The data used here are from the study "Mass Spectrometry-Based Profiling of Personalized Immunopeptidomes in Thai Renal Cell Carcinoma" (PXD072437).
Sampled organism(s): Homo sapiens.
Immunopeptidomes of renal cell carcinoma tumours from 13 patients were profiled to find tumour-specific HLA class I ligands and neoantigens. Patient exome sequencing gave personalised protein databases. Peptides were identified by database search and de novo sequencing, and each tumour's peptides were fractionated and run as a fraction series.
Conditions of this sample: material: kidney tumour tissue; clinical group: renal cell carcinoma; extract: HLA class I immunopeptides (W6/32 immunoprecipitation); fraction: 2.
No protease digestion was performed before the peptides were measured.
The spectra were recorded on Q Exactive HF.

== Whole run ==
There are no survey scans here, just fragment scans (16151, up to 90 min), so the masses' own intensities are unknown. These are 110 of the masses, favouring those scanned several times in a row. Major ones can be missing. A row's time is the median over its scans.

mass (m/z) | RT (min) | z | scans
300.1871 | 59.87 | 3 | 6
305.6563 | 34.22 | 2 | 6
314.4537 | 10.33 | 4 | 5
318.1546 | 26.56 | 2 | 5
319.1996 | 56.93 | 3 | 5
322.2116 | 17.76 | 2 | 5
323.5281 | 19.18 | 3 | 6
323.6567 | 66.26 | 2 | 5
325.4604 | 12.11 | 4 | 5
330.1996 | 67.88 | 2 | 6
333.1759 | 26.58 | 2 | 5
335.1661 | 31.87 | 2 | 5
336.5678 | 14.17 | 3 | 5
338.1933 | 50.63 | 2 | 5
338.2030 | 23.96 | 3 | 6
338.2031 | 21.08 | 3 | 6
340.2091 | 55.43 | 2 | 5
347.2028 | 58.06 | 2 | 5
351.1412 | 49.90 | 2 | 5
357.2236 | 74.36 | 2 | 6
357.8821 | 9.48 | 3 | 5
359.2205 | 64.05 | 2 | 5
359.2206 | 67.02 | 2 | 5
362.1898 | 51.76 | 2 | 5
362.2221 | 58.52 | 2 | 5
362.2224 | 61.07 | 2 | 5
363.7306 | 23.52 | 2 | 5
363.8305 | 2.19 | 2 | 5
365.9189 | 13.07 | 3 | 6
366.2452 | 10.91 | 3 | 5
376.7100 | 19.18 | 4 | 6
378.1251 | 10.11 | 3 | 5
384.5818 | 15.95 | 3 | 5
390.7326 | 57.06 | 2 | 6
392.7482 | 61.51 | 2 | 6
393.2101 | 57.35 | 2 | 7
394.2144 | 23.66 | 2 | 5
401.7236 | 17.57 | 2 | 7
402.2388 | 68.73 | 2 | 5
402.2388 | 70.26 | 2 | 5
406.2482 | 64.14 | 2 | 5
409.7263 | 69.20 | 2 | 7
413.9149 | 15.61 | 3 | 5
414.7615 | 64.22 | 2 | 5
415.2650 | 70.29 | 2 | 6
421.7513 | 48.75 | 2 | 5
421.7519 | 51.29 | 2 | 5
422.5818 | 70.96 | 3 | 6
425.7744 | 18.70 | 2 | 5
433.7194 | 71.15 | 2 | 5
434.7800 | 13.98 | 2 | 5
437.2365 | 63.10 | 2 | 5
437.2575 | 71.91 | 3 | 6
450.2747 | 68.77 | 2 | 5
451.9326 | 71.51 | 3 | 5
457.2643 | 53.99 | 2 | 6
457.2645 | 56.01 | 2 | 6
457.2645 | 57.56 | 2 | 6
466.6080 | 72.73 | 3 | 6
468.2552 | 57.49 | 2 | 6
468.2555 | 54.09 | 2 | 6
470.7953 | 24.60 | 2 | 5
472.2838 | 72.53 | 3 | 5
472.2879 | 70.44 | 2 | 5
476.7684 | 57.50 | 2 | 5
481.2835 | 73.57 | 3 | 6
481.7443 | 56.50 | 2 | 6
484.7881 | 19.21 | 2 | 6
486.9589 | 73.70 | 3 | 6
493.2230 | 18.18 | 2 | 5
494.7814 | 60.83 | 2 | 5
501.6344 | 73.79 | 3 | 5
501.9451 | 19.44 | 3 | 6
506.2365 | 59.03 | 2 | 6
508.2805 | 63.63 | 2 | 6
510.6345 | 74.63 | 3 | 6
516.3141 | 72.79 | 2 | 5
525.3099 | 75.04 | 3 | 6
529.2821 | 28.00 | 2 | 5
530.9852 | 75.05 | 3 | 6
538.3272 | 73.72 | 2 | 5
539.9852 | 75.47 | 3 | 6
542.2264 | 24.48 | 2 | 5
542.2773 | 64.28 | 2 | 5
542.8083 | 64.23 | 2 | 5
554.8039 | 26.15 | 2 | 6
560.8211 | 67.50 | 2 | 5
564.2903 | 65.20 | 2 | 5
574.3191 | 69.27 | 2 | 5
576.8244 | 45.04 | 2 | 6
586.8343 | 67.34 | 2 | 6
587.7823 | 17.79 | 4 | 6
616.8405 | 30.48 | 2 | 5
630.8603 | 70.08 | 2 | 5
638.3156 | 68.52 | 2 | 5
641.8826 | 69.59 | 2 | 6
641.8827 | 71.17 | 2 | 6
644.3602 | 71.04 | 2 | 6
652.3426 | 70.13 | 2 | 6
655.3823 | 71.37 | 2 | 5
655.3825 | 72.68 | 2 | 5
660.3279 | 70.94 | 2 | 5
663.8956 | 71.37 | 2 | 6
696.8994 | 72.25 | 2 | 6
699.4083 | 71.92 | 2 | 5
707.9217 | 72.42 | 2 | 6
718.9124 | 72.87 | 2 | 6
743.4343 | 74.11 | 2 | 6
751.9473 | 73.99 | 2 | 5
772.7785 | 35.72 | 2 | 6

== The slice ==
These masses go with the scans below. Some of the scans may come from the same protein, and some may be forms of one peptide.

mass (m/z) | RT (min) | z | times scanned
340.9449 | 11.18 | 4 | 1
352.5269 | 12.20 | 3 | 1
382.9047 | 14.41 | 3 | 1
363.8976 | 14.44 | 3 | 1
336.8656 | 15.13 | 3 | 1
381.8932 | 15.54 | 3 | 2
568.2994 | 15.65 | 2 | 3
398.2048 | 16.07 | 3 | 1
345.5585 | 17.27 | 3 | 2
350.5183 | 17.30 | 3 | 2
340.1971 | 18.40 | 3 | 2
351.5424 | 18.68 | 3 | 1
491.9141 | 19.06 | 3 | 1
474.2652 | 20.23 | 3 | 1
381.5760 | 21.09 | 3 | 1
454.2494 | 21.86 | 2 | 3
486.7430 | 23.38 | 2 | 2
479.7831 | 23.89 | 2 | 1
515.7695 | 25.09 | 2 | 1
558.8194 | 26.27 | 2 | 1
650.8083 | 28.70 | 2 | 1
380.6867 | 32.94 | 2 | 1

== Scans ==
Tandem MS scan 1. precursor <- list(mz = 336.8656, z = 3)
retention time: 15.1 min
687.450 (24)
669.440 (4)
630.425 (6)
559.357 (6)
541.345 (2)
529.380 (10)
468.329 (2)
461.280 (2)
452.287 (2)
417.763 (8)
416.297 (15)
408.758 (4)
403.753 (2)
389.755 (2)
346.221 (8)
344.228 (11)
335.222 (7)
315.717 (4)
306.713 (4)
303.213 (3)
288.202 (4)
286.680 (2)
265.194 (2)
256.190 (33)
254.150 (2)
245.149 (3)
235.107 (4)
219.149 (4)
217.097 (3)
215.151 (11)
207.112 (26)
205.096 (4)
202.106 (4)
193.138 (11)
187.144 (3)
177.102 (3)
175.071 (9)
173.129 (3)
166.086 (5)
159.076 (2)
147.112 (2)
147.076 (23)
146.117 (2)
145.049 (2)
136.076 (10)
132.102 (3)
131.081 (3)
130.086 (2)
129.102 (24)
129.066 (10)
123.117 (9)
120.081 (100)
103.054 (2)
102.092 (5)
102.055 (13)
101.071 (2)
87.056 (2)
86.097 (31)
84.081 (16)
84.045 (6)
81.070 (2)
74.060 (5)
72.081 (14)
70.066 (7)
Peptide matches: {"SSFGTILRK": "high, 99%"}
Protein: Breast cancer type 2 susceptibility protein (BRCA2, P51587)
Marked peaks: 74.060: y1^2+, 84.081: Imm-K-NH3, 86.097: Imm-L/I, 120.081: Imm-F, 129.102: y1-H2O, 130.086: y1-NH3, 131.081: internal GT-CO, 147.076: a2, 147.112: y1, 159.076: internal GT, 175.071: b2, 177.102: internal FG-CO, 205.096: internal FG, 207.112: internal SF-CO, 217.097: internal SF-H2O, 235.107: internal SF, 265.194: y4^2+, 303.213: y2, 306.713: y5-H2O^2+, 315.717: y5^2+, 335.222: y6-H2O^2+, 344.228: y6^2+, 408.758: y7-H2O^2+, 416.297: y3, 417.763: y7^2+, 461.280: y8^2+, 529.380: y4, 630.425: y5, 669.440: y6-H2O, 687.450: y6

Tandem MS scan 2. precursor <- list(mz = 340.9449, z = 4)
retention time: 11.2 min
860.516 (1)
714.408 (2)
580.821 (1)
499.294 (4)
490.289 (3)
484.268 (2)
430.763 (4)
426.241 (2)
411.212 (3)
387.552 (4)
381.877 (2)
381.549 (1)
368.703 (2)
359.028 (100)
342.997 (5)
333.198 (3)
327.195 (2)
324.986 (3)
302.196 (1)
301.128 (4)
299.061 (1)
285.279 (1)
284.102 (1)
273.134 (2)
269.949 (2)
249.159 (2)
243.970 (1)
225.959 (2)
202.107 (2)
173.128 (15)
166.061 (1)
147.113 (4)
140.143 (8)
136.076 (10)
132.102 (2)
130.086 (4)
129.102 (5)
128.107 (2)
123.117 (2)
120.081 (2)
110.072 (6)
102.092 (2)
Peptide matches: {"SIYHTTRLLEK": "fairly high, 90%"}
Protein: Zinc finger SWIM domain-containing protein 3 (ZSWIM3, Q96MP5)
Marked peaks: 110.072: Imm-H, 129.102: y1-H2O, 130.086: y1-NH3, 136.076: Imm-Y, 147.113: y1, 173.128: a2, 333.198: y8^3+, 387.552: y9^3+, 430.763: y7^2+, 490.289: y8-H2O^2+, 499.294: y8^2+, 580.821: y9^2+, 860.516: y7

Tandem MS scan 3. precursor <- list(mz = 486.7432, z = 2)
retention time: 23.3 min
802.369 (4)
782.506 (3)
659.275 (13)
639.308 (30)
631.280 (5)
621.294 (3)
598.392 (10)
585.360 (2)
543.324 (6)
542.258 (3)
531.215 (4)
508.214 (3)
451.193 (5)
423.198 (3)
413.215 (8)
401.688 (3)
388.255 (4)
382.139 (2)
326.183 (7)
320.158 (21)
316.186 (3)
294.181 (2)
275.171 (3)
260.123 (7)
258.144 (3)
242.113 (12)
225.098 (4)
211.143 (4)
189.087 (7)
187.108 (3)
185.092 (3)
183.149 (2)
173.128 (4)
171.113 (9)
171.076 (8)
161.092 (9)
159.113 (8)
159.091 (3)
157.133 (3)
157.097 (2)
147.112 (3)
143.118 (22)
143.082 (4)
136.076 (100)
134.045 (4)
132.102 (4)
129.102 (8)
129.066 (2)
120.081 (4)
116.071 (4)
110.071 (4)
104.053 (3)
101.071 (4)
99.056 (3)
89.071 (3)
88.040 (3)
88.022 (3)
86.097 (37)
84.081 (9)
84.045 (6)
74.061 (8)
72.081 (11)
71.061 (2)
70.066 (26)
Peptide matches: {"GLYPESHGI": "high, 98%"}
Protein: Ectonucleotide pyrophosphatase/phosphodiesterase family member 1 (ENPP1, P22413) (or a close relative)
Marked peaks: 70.066: Imm-P, 84.045: Imm-E-H2O, 86.097: Imm-L/I, 110.071: Imm-H, 132.102: y1, 136.076: Imm-Y, 143.118: a2, 171.113: b2, 225.098: internal SH, 320.158: y6^2+, 326.183: y3, 401.688: y7^2+, 413.215: y4, 451.193: internal PESH, 508.214: internal PESHG, 542.258: y5, 621.294: y6-H2O, 639.308: y6, 802.369: y7

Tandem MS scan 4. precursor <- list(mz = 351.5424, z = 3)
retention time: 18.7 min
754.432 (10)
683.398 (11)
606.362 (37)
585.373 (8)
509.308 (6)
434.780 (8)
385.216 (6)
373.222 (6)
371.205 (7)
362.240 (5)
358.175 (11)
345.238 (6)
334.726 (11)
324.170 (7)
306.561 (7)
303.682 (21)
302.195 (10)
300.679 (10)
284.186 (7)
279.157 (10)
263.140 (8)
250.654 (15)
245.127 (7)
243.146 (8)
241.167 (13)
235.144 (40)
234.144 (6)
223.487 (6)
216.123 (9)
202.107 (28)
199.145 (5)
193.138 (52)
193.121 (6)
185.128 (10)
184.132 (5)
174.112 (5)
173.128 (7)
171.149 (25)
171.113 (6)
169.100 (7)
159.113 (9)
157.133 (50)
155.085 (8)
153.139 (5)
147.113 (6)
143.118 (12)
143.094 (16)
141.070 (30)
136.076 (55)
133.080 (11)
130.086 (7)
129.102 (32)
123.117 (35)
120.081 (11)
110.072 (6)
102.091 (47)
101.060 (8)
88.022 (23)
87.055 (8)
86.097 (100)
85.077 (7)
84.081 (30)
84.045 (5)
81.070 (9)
Peptide matches: {"AIVYPFKSK": "high, 99%"}
Protein: Lysophosphatidic acid receptor 6 (LPAR6, P43657)
Marked peaks: 84.081: Imm-K-NH3, 86.097: Imm-L/I, 120.081: Imm-F, 129.102: y1-H2O, 130.086: y1-NH3, 136.076: Imm-Y, 147.113: y1, 157.133: a2, 185.128: b2, 234.144: y2, 303.682: y5^2+, 362.240: y3, 373.222: internal PFK, 385.216: y6^2+, 509.308: y4, 606.362: y5

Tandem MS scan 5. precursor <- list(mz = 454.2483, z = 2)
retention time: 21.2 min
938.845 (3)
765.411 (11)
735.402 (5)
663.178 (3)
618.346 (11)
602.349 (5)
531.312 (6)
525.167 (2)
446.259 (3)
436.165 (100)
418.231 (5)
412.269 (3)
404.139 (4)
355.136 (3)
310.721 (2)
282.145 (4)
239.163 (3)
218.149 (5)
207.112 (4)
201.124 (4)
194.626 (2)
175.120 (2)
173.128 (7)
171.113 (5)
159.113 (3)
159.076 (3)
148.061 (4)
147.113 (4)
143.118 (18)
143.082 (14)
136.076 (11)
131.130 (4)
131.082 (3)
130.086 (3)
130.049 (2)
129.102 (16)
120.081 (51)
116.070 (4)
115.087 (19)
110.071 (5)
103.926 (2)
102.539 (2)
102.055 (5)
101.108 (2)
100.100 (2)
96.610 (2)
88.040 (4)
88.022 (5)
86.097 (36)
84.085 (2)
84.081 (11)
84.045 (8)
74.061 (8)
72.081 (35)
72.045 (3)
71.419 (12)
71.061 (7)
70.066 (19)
Peptide matches: {"AAFSLAEAK": "high, 99%"}
Protein: V-type proton ATPase subunit D (ATP6V1D, Q9Y5K8)
Marked peaks: 84.045: Imm-E-H2O, 84.081: Imm-K-NH3, 86.097: Imm-L/I, 101.108: Imm-K, 102.055: Imm-E, 115.087: a2, 120.081: Imm-F, 129.102: y1-H2O, 130.086: y1-NH3, 143.082: b2, 147.113: y1, 201.124: y2-NH3, 218.149: y2, 418.231: y4, 531.312: y5, 618.346: y6, 765.411: y7

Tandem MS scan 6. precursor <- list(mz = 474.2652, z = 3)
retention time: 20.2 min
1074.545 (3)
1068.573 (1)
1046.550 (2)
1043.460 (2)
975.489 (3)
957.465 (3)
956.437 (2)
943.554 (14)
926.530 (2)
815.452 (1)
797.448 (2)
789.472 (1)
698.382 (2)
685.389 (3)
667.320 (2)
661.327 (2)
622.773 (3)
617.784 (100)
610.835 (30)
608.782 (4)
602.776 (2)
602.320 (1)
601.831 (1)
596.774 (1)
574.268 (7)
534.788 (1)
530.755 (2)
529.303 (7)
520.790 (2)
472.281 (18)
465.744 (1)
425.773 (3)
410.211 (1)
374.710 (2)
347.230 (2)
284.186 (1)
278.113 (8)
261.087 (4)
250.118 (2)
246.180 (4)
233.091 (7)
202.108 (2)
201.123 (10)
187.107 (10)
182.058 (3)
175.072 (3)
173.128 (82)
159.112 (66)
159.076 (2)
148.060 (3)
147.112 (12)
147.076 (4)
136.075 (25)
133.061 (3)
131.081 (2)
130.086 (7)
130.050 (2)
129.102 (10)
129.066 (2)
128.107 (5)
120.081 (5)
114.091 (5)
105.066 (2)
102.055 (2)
Peptide matches: {"SIYNPERTITVK": "high, 99%"}
Protein: Insulin-like growth factor 2 mRNA-binding protein 2 (IGF2BP2, Q9Y6M1)
Marked peaks: 102.055: Imm-E, 129.102: y1-H2O, 130.086: y1-NH3, 136.075: Imm-Y, 147.112: y1, 173.128: a2, 201.123: b2, 246.180: y2, 250.118: internal YN-CO, 278.113: internal YN, 347.230: y3, 472.281: y8^2+, 520.790: y9-NH3^2+, 529.303: y9^2+, 601.831: y10-H2O^2+, 602.320: y10-NH3^2+, 610.835: y10^2+, 698.382: internal PERTIT, 926.530: y8-NH3, 943.554: y8

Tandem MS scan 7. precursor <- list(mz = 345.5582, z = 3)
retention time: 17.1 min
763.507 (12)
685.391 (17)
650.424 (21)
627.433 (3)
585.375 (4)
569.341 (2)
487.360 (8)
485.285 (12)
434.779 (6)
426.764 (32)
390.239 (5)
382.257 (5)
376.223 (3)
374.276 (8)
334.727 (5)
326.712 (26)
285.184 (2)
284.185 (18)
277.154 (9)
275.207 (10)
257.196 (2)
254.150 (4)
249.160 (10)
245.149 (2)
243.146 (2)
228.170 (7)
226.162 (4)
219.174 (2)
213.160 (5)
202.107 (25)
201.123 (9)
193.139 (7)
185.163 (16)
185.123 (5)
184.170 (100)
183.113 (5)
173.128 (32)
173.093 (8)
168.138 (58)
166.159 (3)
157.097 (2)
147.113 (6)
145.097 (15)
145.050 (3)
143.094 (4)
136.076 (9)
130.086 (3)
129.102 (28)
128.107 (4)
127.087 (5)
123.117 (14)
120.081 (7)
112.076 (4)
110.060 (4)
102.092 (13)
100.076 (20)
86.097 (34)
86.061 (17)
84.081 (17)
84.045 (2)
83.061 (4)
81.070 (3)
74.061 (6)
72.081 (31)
Peptide matches: {"ATVLYIVKK": "high, 99%"}
Protein: Vesicle transport protein SEC20 (BNIP1, Q12981)
Marked peaks: 72.081: Imm-V, 74.061: y1^2+, 84.081: Imm-K-NH3, 86.097: Imm-L/I, 129.102: y1-H2O, 130.086: y1-NH3, 136.076: Imm-Y, 145.097: a2, 147.113: y1, 173.093: b2, 254.150: b3-H2O, 257.196: y2-H2O, 275.207: y2, 374.276: y3, 376.223: internal VLY, 382.257: y6^2+, 390.239: internal LYI, 487.360: y4, 650.424: y5, 763.507: y6

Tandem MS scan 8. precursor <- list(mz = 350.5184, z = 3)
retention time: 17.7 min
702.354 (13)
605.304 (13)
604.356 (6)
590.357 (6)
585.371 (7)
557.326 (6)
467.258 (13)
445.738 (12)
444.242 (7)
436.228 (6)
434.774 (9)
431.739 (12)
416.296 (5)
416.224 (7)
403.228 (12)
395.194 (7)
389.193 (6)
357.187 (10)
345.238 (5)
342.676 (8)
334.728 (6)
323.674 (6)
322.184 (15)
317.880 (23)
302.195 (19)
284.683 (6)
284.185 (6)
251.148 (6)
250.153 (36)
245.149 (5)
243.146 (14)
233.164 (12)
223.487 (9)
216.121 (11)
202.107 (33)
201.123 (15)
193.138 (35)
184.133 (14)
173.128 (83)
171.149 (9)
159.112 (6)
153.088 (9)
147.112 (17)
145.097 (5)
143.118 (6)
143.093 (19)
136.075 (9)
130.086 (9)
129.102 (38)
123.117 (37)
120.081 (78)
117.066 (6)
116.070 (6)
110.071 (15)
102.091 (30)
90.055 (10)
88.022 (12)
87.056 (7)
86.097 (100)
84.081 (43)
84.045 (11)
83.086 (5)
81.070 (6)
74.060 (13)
Peptide matches: {"SLFPGYHTK": "fairly high, 90%"}
Protein: Multifunctional procollagen lysine hydroxylase and glycosyltransferase LH3 (PLOD3, O60568)
Marked peaks: 74.060: y1^2+, 84.081: Imm-K-NH3, 86.097: Imm-L/I, 110.071: Imm-H, 116.070: y2-NH3^2+, 120.081: Imm-F, 129.102: y1-H2O, 130.086: y1-NH3, 136.075: Imm-Y, 147.112: y1, 173.128: a2, 201.123: b2, 342.676: y6-H2O^2+, 605.304: y5, 702.354: y6

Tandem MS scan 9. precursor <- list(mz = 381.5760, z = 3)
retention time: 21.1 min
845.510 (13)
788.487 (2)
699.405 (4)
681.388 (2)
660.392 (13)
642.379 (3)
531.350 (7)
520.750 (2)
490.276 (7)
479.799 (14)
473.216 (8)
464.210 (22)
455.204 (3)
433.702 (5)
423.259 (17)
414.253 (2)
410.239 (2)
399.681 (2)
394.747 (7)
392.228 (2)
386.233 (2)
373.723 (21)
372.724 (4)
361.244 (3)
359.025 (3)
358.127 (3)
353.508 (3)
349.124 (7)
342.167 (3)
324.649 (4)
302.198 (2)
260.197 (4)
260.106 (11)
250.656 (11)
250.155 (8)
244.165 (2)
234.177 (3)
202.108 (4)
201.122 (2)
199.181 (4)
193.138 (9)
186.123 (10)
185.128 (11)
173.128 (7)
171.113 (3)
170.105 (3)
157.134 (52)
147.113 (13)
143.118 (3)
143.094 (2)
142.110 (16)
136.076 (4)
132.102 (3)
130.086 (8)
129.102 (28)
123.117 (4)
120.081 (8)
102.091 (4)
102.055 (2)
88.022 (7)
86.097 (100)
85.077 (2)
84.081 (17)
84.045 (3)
Peptide matches: {"AIIGKEGLTIK": "high, 99%"}
Protein: Insulin-like growth factor 2 mRNA-binding protein 2 (IGF2BP2, Q9Y6M1)
Marked peaks: 84.045: Imm-E-H2O, 84.081: Imm-K-NH3, 86.097: Imm-L/I, 102.055: Imm-E, 129.102: y1-H2O, 130.086: y1-NH3, 143.118: internal IG-CO, 147.113: y1, 157.134: a2, 171.113: internal IG, 185.128: b2, 186.123: internal GK, 260.197: y2, 361.244: y3, 386.233: y7-NH3^2+, 394.747: y7^2+, 414.253: y8-H2O^2+, 423.259: y8^2+, 479.799: y9^2+, 531.350: y5, 642.379: y6-H2O, 660.392: y6, 788.487: y7, 845.510: y8

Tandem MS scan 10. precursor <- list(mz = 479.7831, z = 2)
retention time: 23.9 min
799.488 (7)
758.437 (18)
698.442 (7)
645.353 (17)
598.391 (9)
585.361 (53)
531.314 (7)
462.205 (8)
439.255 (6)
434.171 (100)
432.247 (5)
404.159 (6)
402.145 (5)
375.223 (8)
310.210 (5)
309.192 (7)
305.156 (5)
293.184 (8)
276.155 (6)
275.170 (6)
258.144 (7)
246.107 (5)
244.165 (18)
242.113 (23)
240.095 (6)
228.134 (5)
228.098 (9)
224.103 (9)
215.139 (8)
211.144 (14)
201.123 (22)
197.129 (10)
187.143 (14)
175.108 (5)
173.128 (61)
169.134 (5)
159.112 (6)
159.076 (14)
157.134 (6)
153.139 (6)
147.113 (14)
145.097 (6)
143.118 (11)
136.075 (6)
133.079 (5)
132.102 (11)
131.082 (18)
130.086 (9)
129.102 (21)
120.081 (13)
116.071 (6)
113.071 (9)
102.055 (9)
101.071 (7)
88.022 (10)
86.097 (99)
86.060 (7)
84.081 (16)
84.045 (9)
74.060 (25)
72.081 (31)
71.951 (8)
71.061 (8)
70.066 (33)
Peptide matches: {"SLLNVSTPK": "high, 99%"}
Protein: ATPase family AAA domain-containing protein 5 (ATAD5, Q96QE3)
Marked peaks: 70.066: Imm-P, 72.081: Imm-V, 74.060: Imm-T, 84.081: Imm-K-NH3, 86.097: Imm-L/I, 129.102: y1-H2O, 130.086: y1-NH3, 147.113: y1, 173.128: a2, 201.123: b2, 244.165: y2, 432.247: y4, 531.314: y5, 645.353: y6, 758.437: y7

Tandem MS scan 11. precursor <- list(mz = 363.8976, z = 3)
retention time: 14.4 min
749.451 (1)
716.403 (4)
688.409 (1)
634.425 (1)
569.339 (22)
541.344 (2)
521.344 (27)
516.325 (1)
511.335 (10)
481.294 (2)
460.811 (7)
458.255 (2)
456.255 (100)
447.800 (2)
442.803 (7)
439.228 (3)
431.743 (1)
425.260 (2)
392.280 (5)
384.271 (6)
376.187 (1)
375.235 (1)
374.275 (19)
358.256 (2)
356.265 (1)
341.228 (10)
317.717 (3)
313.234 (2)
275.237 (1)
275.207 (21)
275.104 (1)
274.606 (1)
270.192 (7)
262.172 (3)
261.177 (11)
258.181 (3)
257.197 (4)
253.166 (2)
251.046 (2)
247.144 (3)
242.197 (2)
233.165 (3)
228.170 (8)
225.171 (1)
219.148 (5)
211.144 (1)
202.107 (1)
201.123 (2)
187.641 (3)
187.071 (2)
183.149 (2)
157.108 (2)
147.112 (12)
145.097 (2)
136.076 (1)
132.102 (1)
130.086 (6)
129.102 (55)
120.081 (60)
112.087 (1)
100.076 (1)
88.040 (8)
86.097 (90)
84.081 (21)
Peptide matches: {"RIADIFVKK": "high, 99%"}
Protein: FYVE, RhoGEF and PH domain-containing protein 6 (FGD6, Q6ZV73)
Marked peaks: 84.081: Imm-K-NH3, 86.097: Imm-L/I, 88.040: Imm-D, 112.087: Imm-R-NH3, 120.081: Imm-F, 129.102: y1-H2O, 130.086: y1-NH3, 147.112: y1, 187.071: internal AD, 187.641: y3^2+, 219.148: internal FV-CO, 228.170: internal VK, 242.197: a2, 247.144: internal FV, 253.166: b2-NH3, 257.197: y2-H2O, 258.181: y2-NH3, 261.177: y4^2+, 270.192: b2, 275.207: y2, 313.234: a3, 317.717: y5^2+, 341.228: b3, 356.265: y3-H2O, 374.275: y3, 375.235: y6^2+, 376.187: internal DIF, 439.228: b4-NH3, 456.255: b4, 521.344: y4, 541.344: a5, 569.339: b5, 634.425: y5, 688.409: a6, 716.403: b6, 749.451: y6

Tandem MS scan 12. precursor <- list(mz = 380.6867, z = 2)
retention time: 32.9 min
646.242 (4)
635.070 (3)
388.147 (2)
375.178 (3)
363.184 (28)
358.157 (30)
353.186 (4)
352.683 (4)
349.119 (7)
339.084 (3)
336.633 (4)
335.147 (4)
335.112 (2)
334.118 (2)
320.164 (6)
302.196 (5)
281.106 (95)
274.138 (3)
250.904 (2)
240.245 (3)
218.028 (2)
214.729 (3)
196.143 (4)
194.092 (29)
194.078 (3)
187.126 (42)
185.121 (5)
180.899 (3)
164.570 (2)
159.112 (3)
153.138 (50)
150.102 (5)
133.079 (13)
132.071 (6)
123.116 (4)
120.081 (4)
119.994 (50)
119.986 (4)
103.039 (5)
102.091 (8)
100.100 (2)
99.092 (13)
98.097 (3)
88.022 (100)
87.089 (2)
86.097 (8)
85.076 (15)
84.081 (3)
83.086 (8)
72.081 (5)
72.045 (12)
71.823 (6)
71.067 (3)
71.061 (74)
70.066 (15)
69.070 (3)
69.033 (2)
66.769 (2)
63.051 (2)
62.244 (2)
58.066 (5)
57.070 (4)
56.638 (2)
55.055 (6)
Peptide matches: no confident match

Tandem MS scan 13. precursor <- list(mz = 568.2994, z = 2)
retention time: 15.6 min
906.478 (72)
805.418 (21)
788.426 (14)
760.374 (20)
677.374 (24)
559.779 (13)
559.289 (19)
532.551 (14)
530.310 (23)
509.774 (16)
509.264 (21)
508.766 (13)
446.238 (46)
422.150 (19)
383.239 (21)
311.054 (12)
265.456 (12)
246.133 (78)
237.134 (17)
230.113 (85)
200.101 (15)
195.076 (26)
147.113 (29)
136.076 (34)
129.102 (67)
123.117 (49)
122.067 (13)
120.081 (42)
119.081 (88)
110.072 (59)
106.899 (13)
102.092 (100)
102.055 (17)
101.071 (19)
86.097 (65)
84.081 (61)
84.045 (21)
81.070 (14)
Peptide matches: {"TQTQFFHVK": "high, 99%"}
Protein: Pyrin and HIN domain-containing protein 1 (PYHIN1, Q6K0P9) (or a close relative)
Marked peaks: 84.045: Imm-Q-NH3, 84.081: Imm-K-NH3, 101.071: Imm-Q, 110.072: Imm-H, 120.081: Imm-F, 129.102: y1-H2O, 147.113: y1, 230.113: b2, 383.239: y3, 508.766: y8-H2O^2+, 509.264: y8-NH3^2+, 530.310: y4, 559.289: parent-H2O^2+, 559.779: parent-NH3^2+, 677.374: y5, 906.478: y7

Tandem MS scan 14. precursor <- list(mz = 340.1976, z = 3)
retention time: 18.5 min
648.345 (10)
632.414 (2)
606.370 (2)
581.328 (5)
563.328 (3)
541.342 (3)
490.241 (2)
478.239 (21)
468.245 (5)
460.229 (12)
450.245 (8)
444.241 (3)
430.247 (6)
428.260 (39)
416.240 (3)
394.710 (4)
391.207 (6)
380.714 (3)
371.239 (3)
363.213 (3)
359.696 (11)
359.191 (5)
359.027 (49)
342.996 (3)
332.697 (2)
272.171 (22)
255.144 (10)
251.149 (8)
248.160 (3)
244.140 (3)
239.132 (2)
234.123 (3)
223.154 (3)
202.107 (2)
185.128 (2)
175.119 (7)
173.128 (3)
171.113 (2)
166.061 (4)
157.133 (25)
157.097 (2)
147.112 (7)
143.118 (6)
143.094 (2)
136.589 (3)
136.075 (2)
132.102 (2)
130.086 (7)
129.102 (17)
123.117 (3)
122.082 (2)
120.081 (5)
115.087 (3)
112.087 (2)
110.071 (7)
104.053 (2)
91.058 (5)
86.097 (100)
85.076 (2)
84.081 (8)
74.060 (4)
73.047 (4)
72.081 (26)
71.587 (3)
Peptide matches: {"RSFSLGVPR": "high, 99%"}
Protein: Large ribosomal subunit protein mL51 (MRPL51, Q4U2R6)
Marked peaks: 72.081: Imm-V, 86.097: Imm-L/I, 112.087: Imm-R-NH3, 120.081: Imm-F, 129.102: internal GV-CO, 136.589: y2^2+, 143.118: internal LG-CO, 157.097: internal GV, 171.113: internal LG, 175.119: y1, 244.140: b2, 255.144: y2-NH3, 272.171: y2, 363.213: a3, 371.239: y3, 391.207: b3, 428.260: y4, 450.245: a4, 460.229: b4-H2O, 478.239: b4, 541.342: y5, 648.345: b6

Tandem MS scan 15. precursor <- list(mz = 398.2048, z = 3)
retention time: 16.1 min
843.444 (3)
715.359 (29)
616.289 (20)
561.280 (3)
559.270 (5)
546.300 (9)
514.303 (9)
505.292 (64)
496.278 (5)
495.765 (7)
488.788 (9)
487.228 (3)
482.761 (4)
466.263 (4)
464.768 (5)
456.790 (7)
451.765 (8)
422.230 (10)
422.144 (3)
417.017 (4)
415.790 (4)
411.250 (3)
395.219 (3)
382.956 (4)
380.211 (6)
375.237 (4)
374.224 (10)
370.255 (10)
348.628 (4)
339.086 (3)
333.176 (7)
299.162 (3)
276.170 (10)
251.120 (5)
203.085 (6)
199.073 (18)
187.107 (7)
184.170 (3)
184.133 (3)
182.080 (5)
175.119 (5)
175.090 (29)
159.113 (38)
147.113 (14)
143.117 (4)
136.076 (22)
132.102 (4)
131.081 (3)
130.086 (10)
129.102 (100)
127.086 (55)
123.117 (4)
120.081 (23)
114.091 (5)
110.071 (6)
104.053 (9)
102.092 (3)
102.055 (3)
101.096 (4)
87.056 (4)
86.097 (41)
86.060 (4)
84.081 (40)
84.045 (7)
Peptide matches: {"AMFKVGPEADK": "high, 99%"}
Protein: Fibrinogen gamma chain (FGG, P02679)
Marked peaks: 84.045: Imm-E-H2O, 84.081: Imm-K-NH3, 102.055: Imm-E, 104.053: Imm-M, 120.081: Imm-F, 129.102: y1-H2O, 130.086: y1-NH3, 147.113: y1, 175.090: a2, 203.085: b2, 333.176: y3, 375.237: internal FKV, 422.230: y8^2+, 495.765: y9^2+, 559.270: y5, 561.280: y10^2+, 616.289: y6, 715.359: y7, 843.444: y8

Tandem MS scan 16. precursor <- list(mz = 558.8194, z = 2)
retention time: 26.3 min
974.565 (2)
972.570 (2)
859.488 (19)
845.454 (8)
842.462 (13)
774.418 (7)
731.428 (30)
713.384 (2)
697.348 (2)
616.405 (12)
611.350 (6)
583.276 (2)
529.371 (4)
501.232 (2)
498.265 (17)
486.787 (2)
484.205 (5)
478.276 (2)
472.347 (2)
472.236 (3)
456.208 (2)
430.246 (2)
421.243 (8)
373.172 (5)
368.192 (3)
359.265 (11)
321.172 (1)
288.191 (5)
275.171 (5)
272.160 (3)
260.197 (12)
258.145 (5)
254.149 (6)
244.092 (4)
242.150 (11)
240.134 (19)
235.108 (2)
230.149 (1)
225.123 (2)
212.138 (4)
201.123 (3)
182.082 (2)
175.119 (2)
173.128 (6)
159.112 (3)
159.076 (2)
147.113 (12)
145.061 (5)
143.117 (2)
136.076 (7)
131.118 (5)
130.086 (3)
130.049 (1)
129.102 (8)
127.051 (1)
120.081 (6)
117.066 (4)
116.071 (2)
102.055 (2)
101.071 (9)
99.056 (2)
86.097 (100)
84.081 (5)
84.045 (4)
Peptide matches: {"GSLQDSGIVLK": "high, 99%"}
Protein: Nesprin-1 (SYNE1, Q8NF91)
Marked peaks: 84.045: Imm-Q-NH3, 84.081: Imm-K-NH3, 86.097: Imm-L/I, 101.071: Imm-Q, 117.066: a2, 127.051: b2-H2O, 129.102: y1-H2O, 130.086: y1-NH3, 145.061: b2, 147.113: y1, 173.128: internal SL-CO, 201.123: internal SL, 230.149: a3, 240.134: b3-H2O, 242.150: internal LQ, 244.092: internal QD, 258.145: b3, 260.197: y2, 359.265: y3, 368.192: b4-H2O, 373.172: internal DSGI, 421.243: y8-H2O^2+, 430.246: y8^2+, 472.347: y4, 478.276: y9-NH3^2+, 484.205: b5-NH3, 486.787: y9^2+, 501.232: b5, 529.371: y5, 616.405: y6, 731.428: y7, 842.462: y8-NH3, 859.488: y8, 972.570: y9

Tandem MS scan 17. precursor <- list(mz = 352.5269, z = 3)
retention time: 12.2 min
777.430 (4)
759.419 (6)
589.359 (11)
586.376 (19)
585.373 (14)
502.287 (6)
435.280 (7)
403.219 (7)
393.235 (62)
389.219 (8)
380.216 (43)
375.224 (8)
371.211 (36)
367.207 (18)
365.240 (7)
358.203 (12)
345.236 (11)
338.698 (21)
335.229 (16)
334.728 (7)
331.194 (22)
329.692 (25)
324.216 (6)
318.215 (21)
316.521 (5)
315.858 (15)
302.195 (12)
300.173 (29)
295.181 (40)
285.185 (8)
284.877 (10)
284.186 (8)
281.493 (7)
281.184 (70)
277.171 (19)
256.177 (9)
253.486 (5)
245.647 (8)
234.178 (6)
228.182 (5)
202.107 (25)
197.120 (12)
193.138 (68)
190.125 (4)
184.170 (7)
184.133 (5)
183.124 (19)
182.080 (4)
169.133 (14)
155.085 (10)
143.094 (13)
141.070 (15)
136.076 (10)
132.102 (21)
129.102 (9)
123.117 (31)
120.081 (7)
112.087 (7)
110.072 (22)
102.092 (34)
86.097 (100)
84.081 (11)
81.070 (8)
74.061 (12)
Peptide matches: {"RVHPVSTM(+15.99)I": "high, 99%"}
Protein: L-lactate dehydrogenase A chain (LDHA, P00338)
Marked peaks: 74.061: Imm-T, 86.097: Imm-L/I, 110.072: Imm-H, 112.087: Imm-R-NH3, 120.081: b2-NH3^2+, 132.102: y1, 197.120: b3^2+, 228.182: a2, 245.647: b4^2+, 256.177: b2, 295.181: b5^2+, 329.692: b6-H2O^2+, 331.194: parent-CH4SO^3+, 338.698: b6^2+, 365.240: a3, 375.224: b3-H2O, 380.216: b7-H2O^2+, 389.219: b7^2+, 393.235: b3, 403.219: y4-CH4SO, 502.287: y5-CH4SO, 589.359: b5, 759.419: b7-H2O, 777.430: b7

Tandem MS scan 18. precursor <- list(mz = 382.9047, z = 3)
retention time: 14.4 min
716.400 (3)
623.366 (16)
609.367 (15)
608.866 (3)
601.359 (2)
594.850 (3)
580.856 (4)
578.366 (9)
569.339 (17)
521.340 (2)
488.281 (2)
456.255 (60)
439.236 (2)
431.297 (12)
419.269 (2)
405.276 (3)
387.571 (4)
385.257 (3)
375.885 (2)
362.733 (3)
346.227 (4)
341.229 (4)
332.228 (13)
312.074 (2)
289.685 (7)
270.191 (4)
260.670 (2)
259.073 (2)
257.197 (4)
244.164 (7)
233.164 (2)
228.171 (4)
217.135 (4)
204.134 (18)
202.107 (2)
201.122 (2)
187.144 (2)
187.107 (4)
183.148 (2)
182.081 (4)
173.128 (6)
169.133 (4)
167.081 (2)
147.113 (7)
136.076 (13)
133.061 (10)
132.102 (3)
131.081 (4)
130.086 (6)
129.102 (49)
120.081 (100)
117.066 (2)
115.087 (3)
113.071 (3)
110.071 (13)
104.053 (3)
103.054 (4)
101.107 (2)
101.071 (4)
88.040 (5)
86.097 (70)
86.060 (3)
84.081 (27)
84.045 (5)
Compared with scan 11, this peptide measures about 57.02 Da heavier. Recurring here: scan 11's b2, b3, b4, b5 and b6. Shifted by that mass, divided by the ion's charge: scan 11's y1 to 204.134 (y2 here), y2 to 332.228 (y3 here), y3 to 431.297 (y4 here), y4 to 578.366 (y5 here), y4^2+ to 289.685 (y5^2+ here).
Peptide matches: {"RIADIFVKKG": "high, 99%"}
Protein: FYVE, RhoGEF and PH domain-containing protein 6 (FGD6, Q6ZV73)
Marked peaks: 84.081: Imm-K-NH3, 86.097: Imm-L/I, 88.040: Imm-D, 101.107: Imm-K, 120.081: Imm-F, 187.107: y2-NH3, 204.134: y2, 228.171: internal VK, 257.197: internal KK, 270.191: b2, 289.685: y5^2+, 332.228: y3, 341.229: b3, 346.227: y6^2+, 431.297: y4, 456.255: b4, 569.339: b5, 578.366: y5, 716.400: b6

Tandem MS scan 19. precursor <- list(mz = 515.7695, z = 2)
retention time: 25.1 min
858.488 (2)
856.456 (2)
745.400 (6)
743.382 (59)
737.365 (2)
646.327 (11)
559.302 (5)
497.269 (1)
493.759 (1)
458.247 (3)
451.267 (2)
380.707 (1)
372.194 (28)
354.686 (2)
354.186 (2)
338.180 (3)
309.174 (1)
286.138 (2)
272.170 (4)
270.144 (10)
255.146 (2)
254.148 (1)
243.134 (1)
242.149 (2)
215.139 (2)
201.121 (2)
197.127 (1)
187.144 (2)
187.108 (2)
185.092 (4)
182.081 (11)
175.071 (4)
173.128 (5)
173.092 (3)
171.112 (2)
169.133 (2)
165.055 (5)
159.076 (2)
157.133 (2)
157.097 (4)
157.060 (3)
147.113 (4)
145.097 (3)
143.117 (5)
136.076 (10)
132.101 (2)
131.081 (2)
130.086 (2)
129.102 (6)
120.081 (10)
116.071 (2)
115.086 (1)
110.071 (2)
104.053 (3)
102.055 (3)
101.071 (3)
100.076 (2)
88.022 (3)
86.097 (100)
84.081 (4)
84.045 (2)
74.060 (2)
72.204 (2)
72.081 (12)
Peptide matches: {"SSIPSTWPR": "high, 99%"}
Protein: 5'-3' exonuclease PLD3 (PLD3, Q8IV08)
Marked peaks: 74.060: Imm-T, 86.097: Imm-L/I, 157.060: b2-H2O, 157.097: internal PS-CO, 173.128: internal SI-CO, 175.071: b2, 185.092: internal PS, 201.121: internal SI, 255.146: y2-NH3, 270.144: b3-H2O, 272.170: y2, 286.138: internal PST, 372.194: y6^2+, 458.247: y3, 559.302: y4, 646.327: y5, 743.382: y6, 856.456: y7

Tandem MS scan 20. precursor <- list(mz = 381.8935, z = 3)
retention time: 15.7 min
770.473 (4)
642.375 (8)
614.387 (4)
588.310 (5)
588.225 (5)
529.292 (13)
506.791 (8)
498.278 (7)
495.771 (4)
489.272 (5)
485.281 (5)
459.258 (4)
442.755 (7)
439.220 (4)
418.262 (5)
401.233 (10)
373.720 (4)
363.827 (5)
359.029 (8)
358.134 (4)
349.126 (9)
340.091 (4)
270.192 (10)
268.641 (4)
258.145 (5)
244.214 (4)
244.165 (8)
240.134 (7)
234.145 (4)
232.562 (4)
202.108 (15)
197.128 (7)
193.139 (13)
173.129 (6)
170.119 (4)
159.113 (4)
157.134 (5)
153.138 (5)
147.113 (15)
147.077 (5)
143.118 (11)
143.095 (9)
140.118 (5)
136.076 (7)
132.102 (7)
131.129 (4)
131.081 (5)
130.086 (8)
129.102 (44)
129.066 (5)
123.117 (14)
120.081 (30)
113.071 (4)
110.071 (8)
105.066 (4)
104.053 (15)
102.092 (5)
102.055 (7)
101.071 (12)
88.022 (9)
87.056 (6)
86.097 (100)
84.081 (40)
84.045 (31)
Peptide matches: {"RLMQIKNQI": "high, 99%"}
Protein: ATPase GET3 (GET3, O43681)
Marked peaks: 84.045: Imm-Q-NH3, 84.081: Imm-K-NH3, 86.097: Imm-L/I, 87.056: Imm-N, 101.071: Imm-Q, 104.053: Imm-M, 132.102: y1, 270.192: b2, 401.233: b3, 498.278: b8-NH3^2+, 506.791: b8^2+, 529.292: b4, 642.375: b5, 770.473: b6

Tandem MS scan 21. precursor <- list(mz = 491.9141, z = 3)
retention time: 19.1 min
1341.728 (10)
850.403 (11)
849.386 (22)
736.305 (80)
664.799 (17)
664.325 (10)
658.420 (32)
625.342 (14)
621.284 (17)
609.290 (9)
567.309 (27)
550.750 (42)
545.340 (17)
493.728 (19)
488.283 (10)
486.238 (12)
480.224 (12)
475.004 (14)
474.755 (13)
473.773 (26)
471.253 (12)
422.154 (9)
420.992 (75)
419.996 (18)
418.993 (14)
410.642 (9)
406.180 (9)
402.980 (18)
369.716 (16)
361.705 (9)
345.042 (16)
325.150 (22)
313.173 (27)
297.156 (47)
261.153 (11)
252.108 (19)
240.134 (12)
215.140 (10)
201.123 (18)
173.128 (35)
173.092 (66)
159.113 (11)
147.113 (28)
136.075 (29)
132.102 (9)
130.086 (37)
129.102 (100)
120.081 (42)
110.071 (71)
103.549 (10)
Peptide matches: {"RMFADDLHNLNK": "high, 99%"}
Protein: Large ribosomal subunit protein mL51 (MRPL51, Q4U2R6)
Marked peaks: 110.071: Imm-H, 120.081: Imm-F, 129.102: y1-H2O, 130.086: y1-NH3, 147.113: y1, 261.153: y2, 313.173: y5^2+, 369.716: y6^2+, 471.253: y4-NH3, 486.238: parent-NH3^3+, 488.283: y4, 493.728: b8^2+, 550.750: b9^2+, 621.284: b5, 625.342: y5, 736.305: b6, 849.386: b7

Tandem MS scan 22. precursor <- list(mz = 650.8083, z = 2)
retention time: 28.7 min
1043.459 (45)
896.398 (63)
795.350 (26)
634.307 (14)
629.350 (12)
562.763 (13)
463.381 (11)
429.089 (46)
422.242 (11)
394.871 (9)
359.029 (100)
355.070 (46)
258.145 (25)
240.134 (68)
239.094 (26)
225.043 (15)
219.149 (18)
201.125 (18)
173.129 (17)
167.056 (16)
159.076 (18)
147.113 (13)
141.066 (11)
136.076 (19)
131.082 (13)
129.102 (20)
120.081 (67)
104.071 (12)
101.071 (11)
Peptide matches: {"GTVFTEEDFQK": "high, 99%"}
Protein: Active regulator of SIRT1 (RPS19BP1, Q86WX3)
Marked peaks: 101.071: Imm-Q, 120.081: Imm-F, 129.102: y1-H2O, 131.082: a2, 141.066: b2-H2O, 147.113: y1, 159.076: b2, 173.129: internal TV-CO, 201.125: internal TV, 240.134: b3-H2O, 258.145: b3, 422.242: y3, 562.763: y9-H2O^2+, 795.350: y6, 896.398: y7, 1043.459: y8

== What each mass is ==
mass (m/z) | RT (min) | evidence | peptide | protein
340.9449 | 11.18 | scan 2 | SIYHTTRLLEK | ZSWIM3
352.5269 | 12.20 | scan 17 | RVHPVSTM(+15.99)I | LDHA
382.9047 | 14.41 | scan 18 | RIADIFVKKG | FGD6
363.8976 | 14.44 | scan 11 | RIADIFVKK | FGD6
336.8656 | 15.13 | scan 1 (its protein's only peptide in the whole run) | SSFGTILRK | BRCA2 (rests on one peptide)
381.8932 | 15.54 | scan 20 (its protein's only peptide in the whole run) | RLMQIKNQI | GET3 (rests on one peptide)
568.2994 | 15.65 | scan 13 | TQTQFFHVK | PYHIN1 (or a close relative)
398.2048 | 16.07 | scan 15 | AMFKVGPEADK | FGG
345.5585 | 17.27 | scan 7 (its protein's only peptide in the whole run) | ATVLYIVKK | BNIP1 (rests on one peptide)
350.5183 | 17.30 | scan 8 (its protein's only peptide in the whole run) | SLFPGYHTK | PLOD3 (rests on one peptide)
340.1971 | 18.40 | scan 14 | RSFSLGVPR | MRPL51
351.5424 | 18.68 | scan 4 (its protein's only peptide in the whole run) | AIVYPFKSK | LPAR6 (rests on one peptide)
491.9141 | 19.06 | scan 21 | RMFADDLHNLNK | MRPL51
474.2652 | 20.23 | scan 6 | SIYNPERTITVK | IGF2BP2
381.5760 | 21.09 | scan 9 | AIIGKEGLTIK | IGF2BP2
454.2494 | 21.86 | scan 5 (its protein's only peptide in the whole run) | AAFSLAEAK | ATP6V1D (rests on one peptide)
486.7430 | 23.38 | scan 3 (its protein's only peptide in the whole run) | GLYPESHGI | ENPP1 (or a close relative) (rests on one peptide)
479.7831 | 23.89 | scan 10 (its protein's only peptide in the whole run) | SLLNVSTPK | ATAD5 (rests on one peptide)
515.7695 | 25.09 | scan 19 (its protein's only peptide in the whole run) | SSIPSTWPR | PLD3 (rests on one peptide)
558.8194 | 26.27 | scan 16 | GSLQDSGIVLK | SYNE1
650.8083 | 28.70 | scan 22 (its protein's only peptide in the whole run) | GTVFTEEDFQK | RPS19BP1 (rests on one peptide)
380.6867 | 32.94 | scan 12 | unknown | -

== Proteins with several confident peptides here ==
- Scans 6 and 9: 2 peptides of Insulin-like growth factor 2 mRNA-binding protein 2 (IGF2BP2, Q9Y6M1). These scans cover residues 207-217 and 317-328 of its 599 residues.
- Scans 11 and 18: 2 peptides of FYVE, RhoGEF and PH domain-containing protein 6 (FGD6, Q6ZV73). These scans cover residues 951-960 of its 1430 residues.
- Scans 14 and 21: 2 peptides of Large ribosomal subunit protein mL51 (MRPL51, Q4U2R6). These scans cover residues 22-30 and 101-112 of its 128 residues.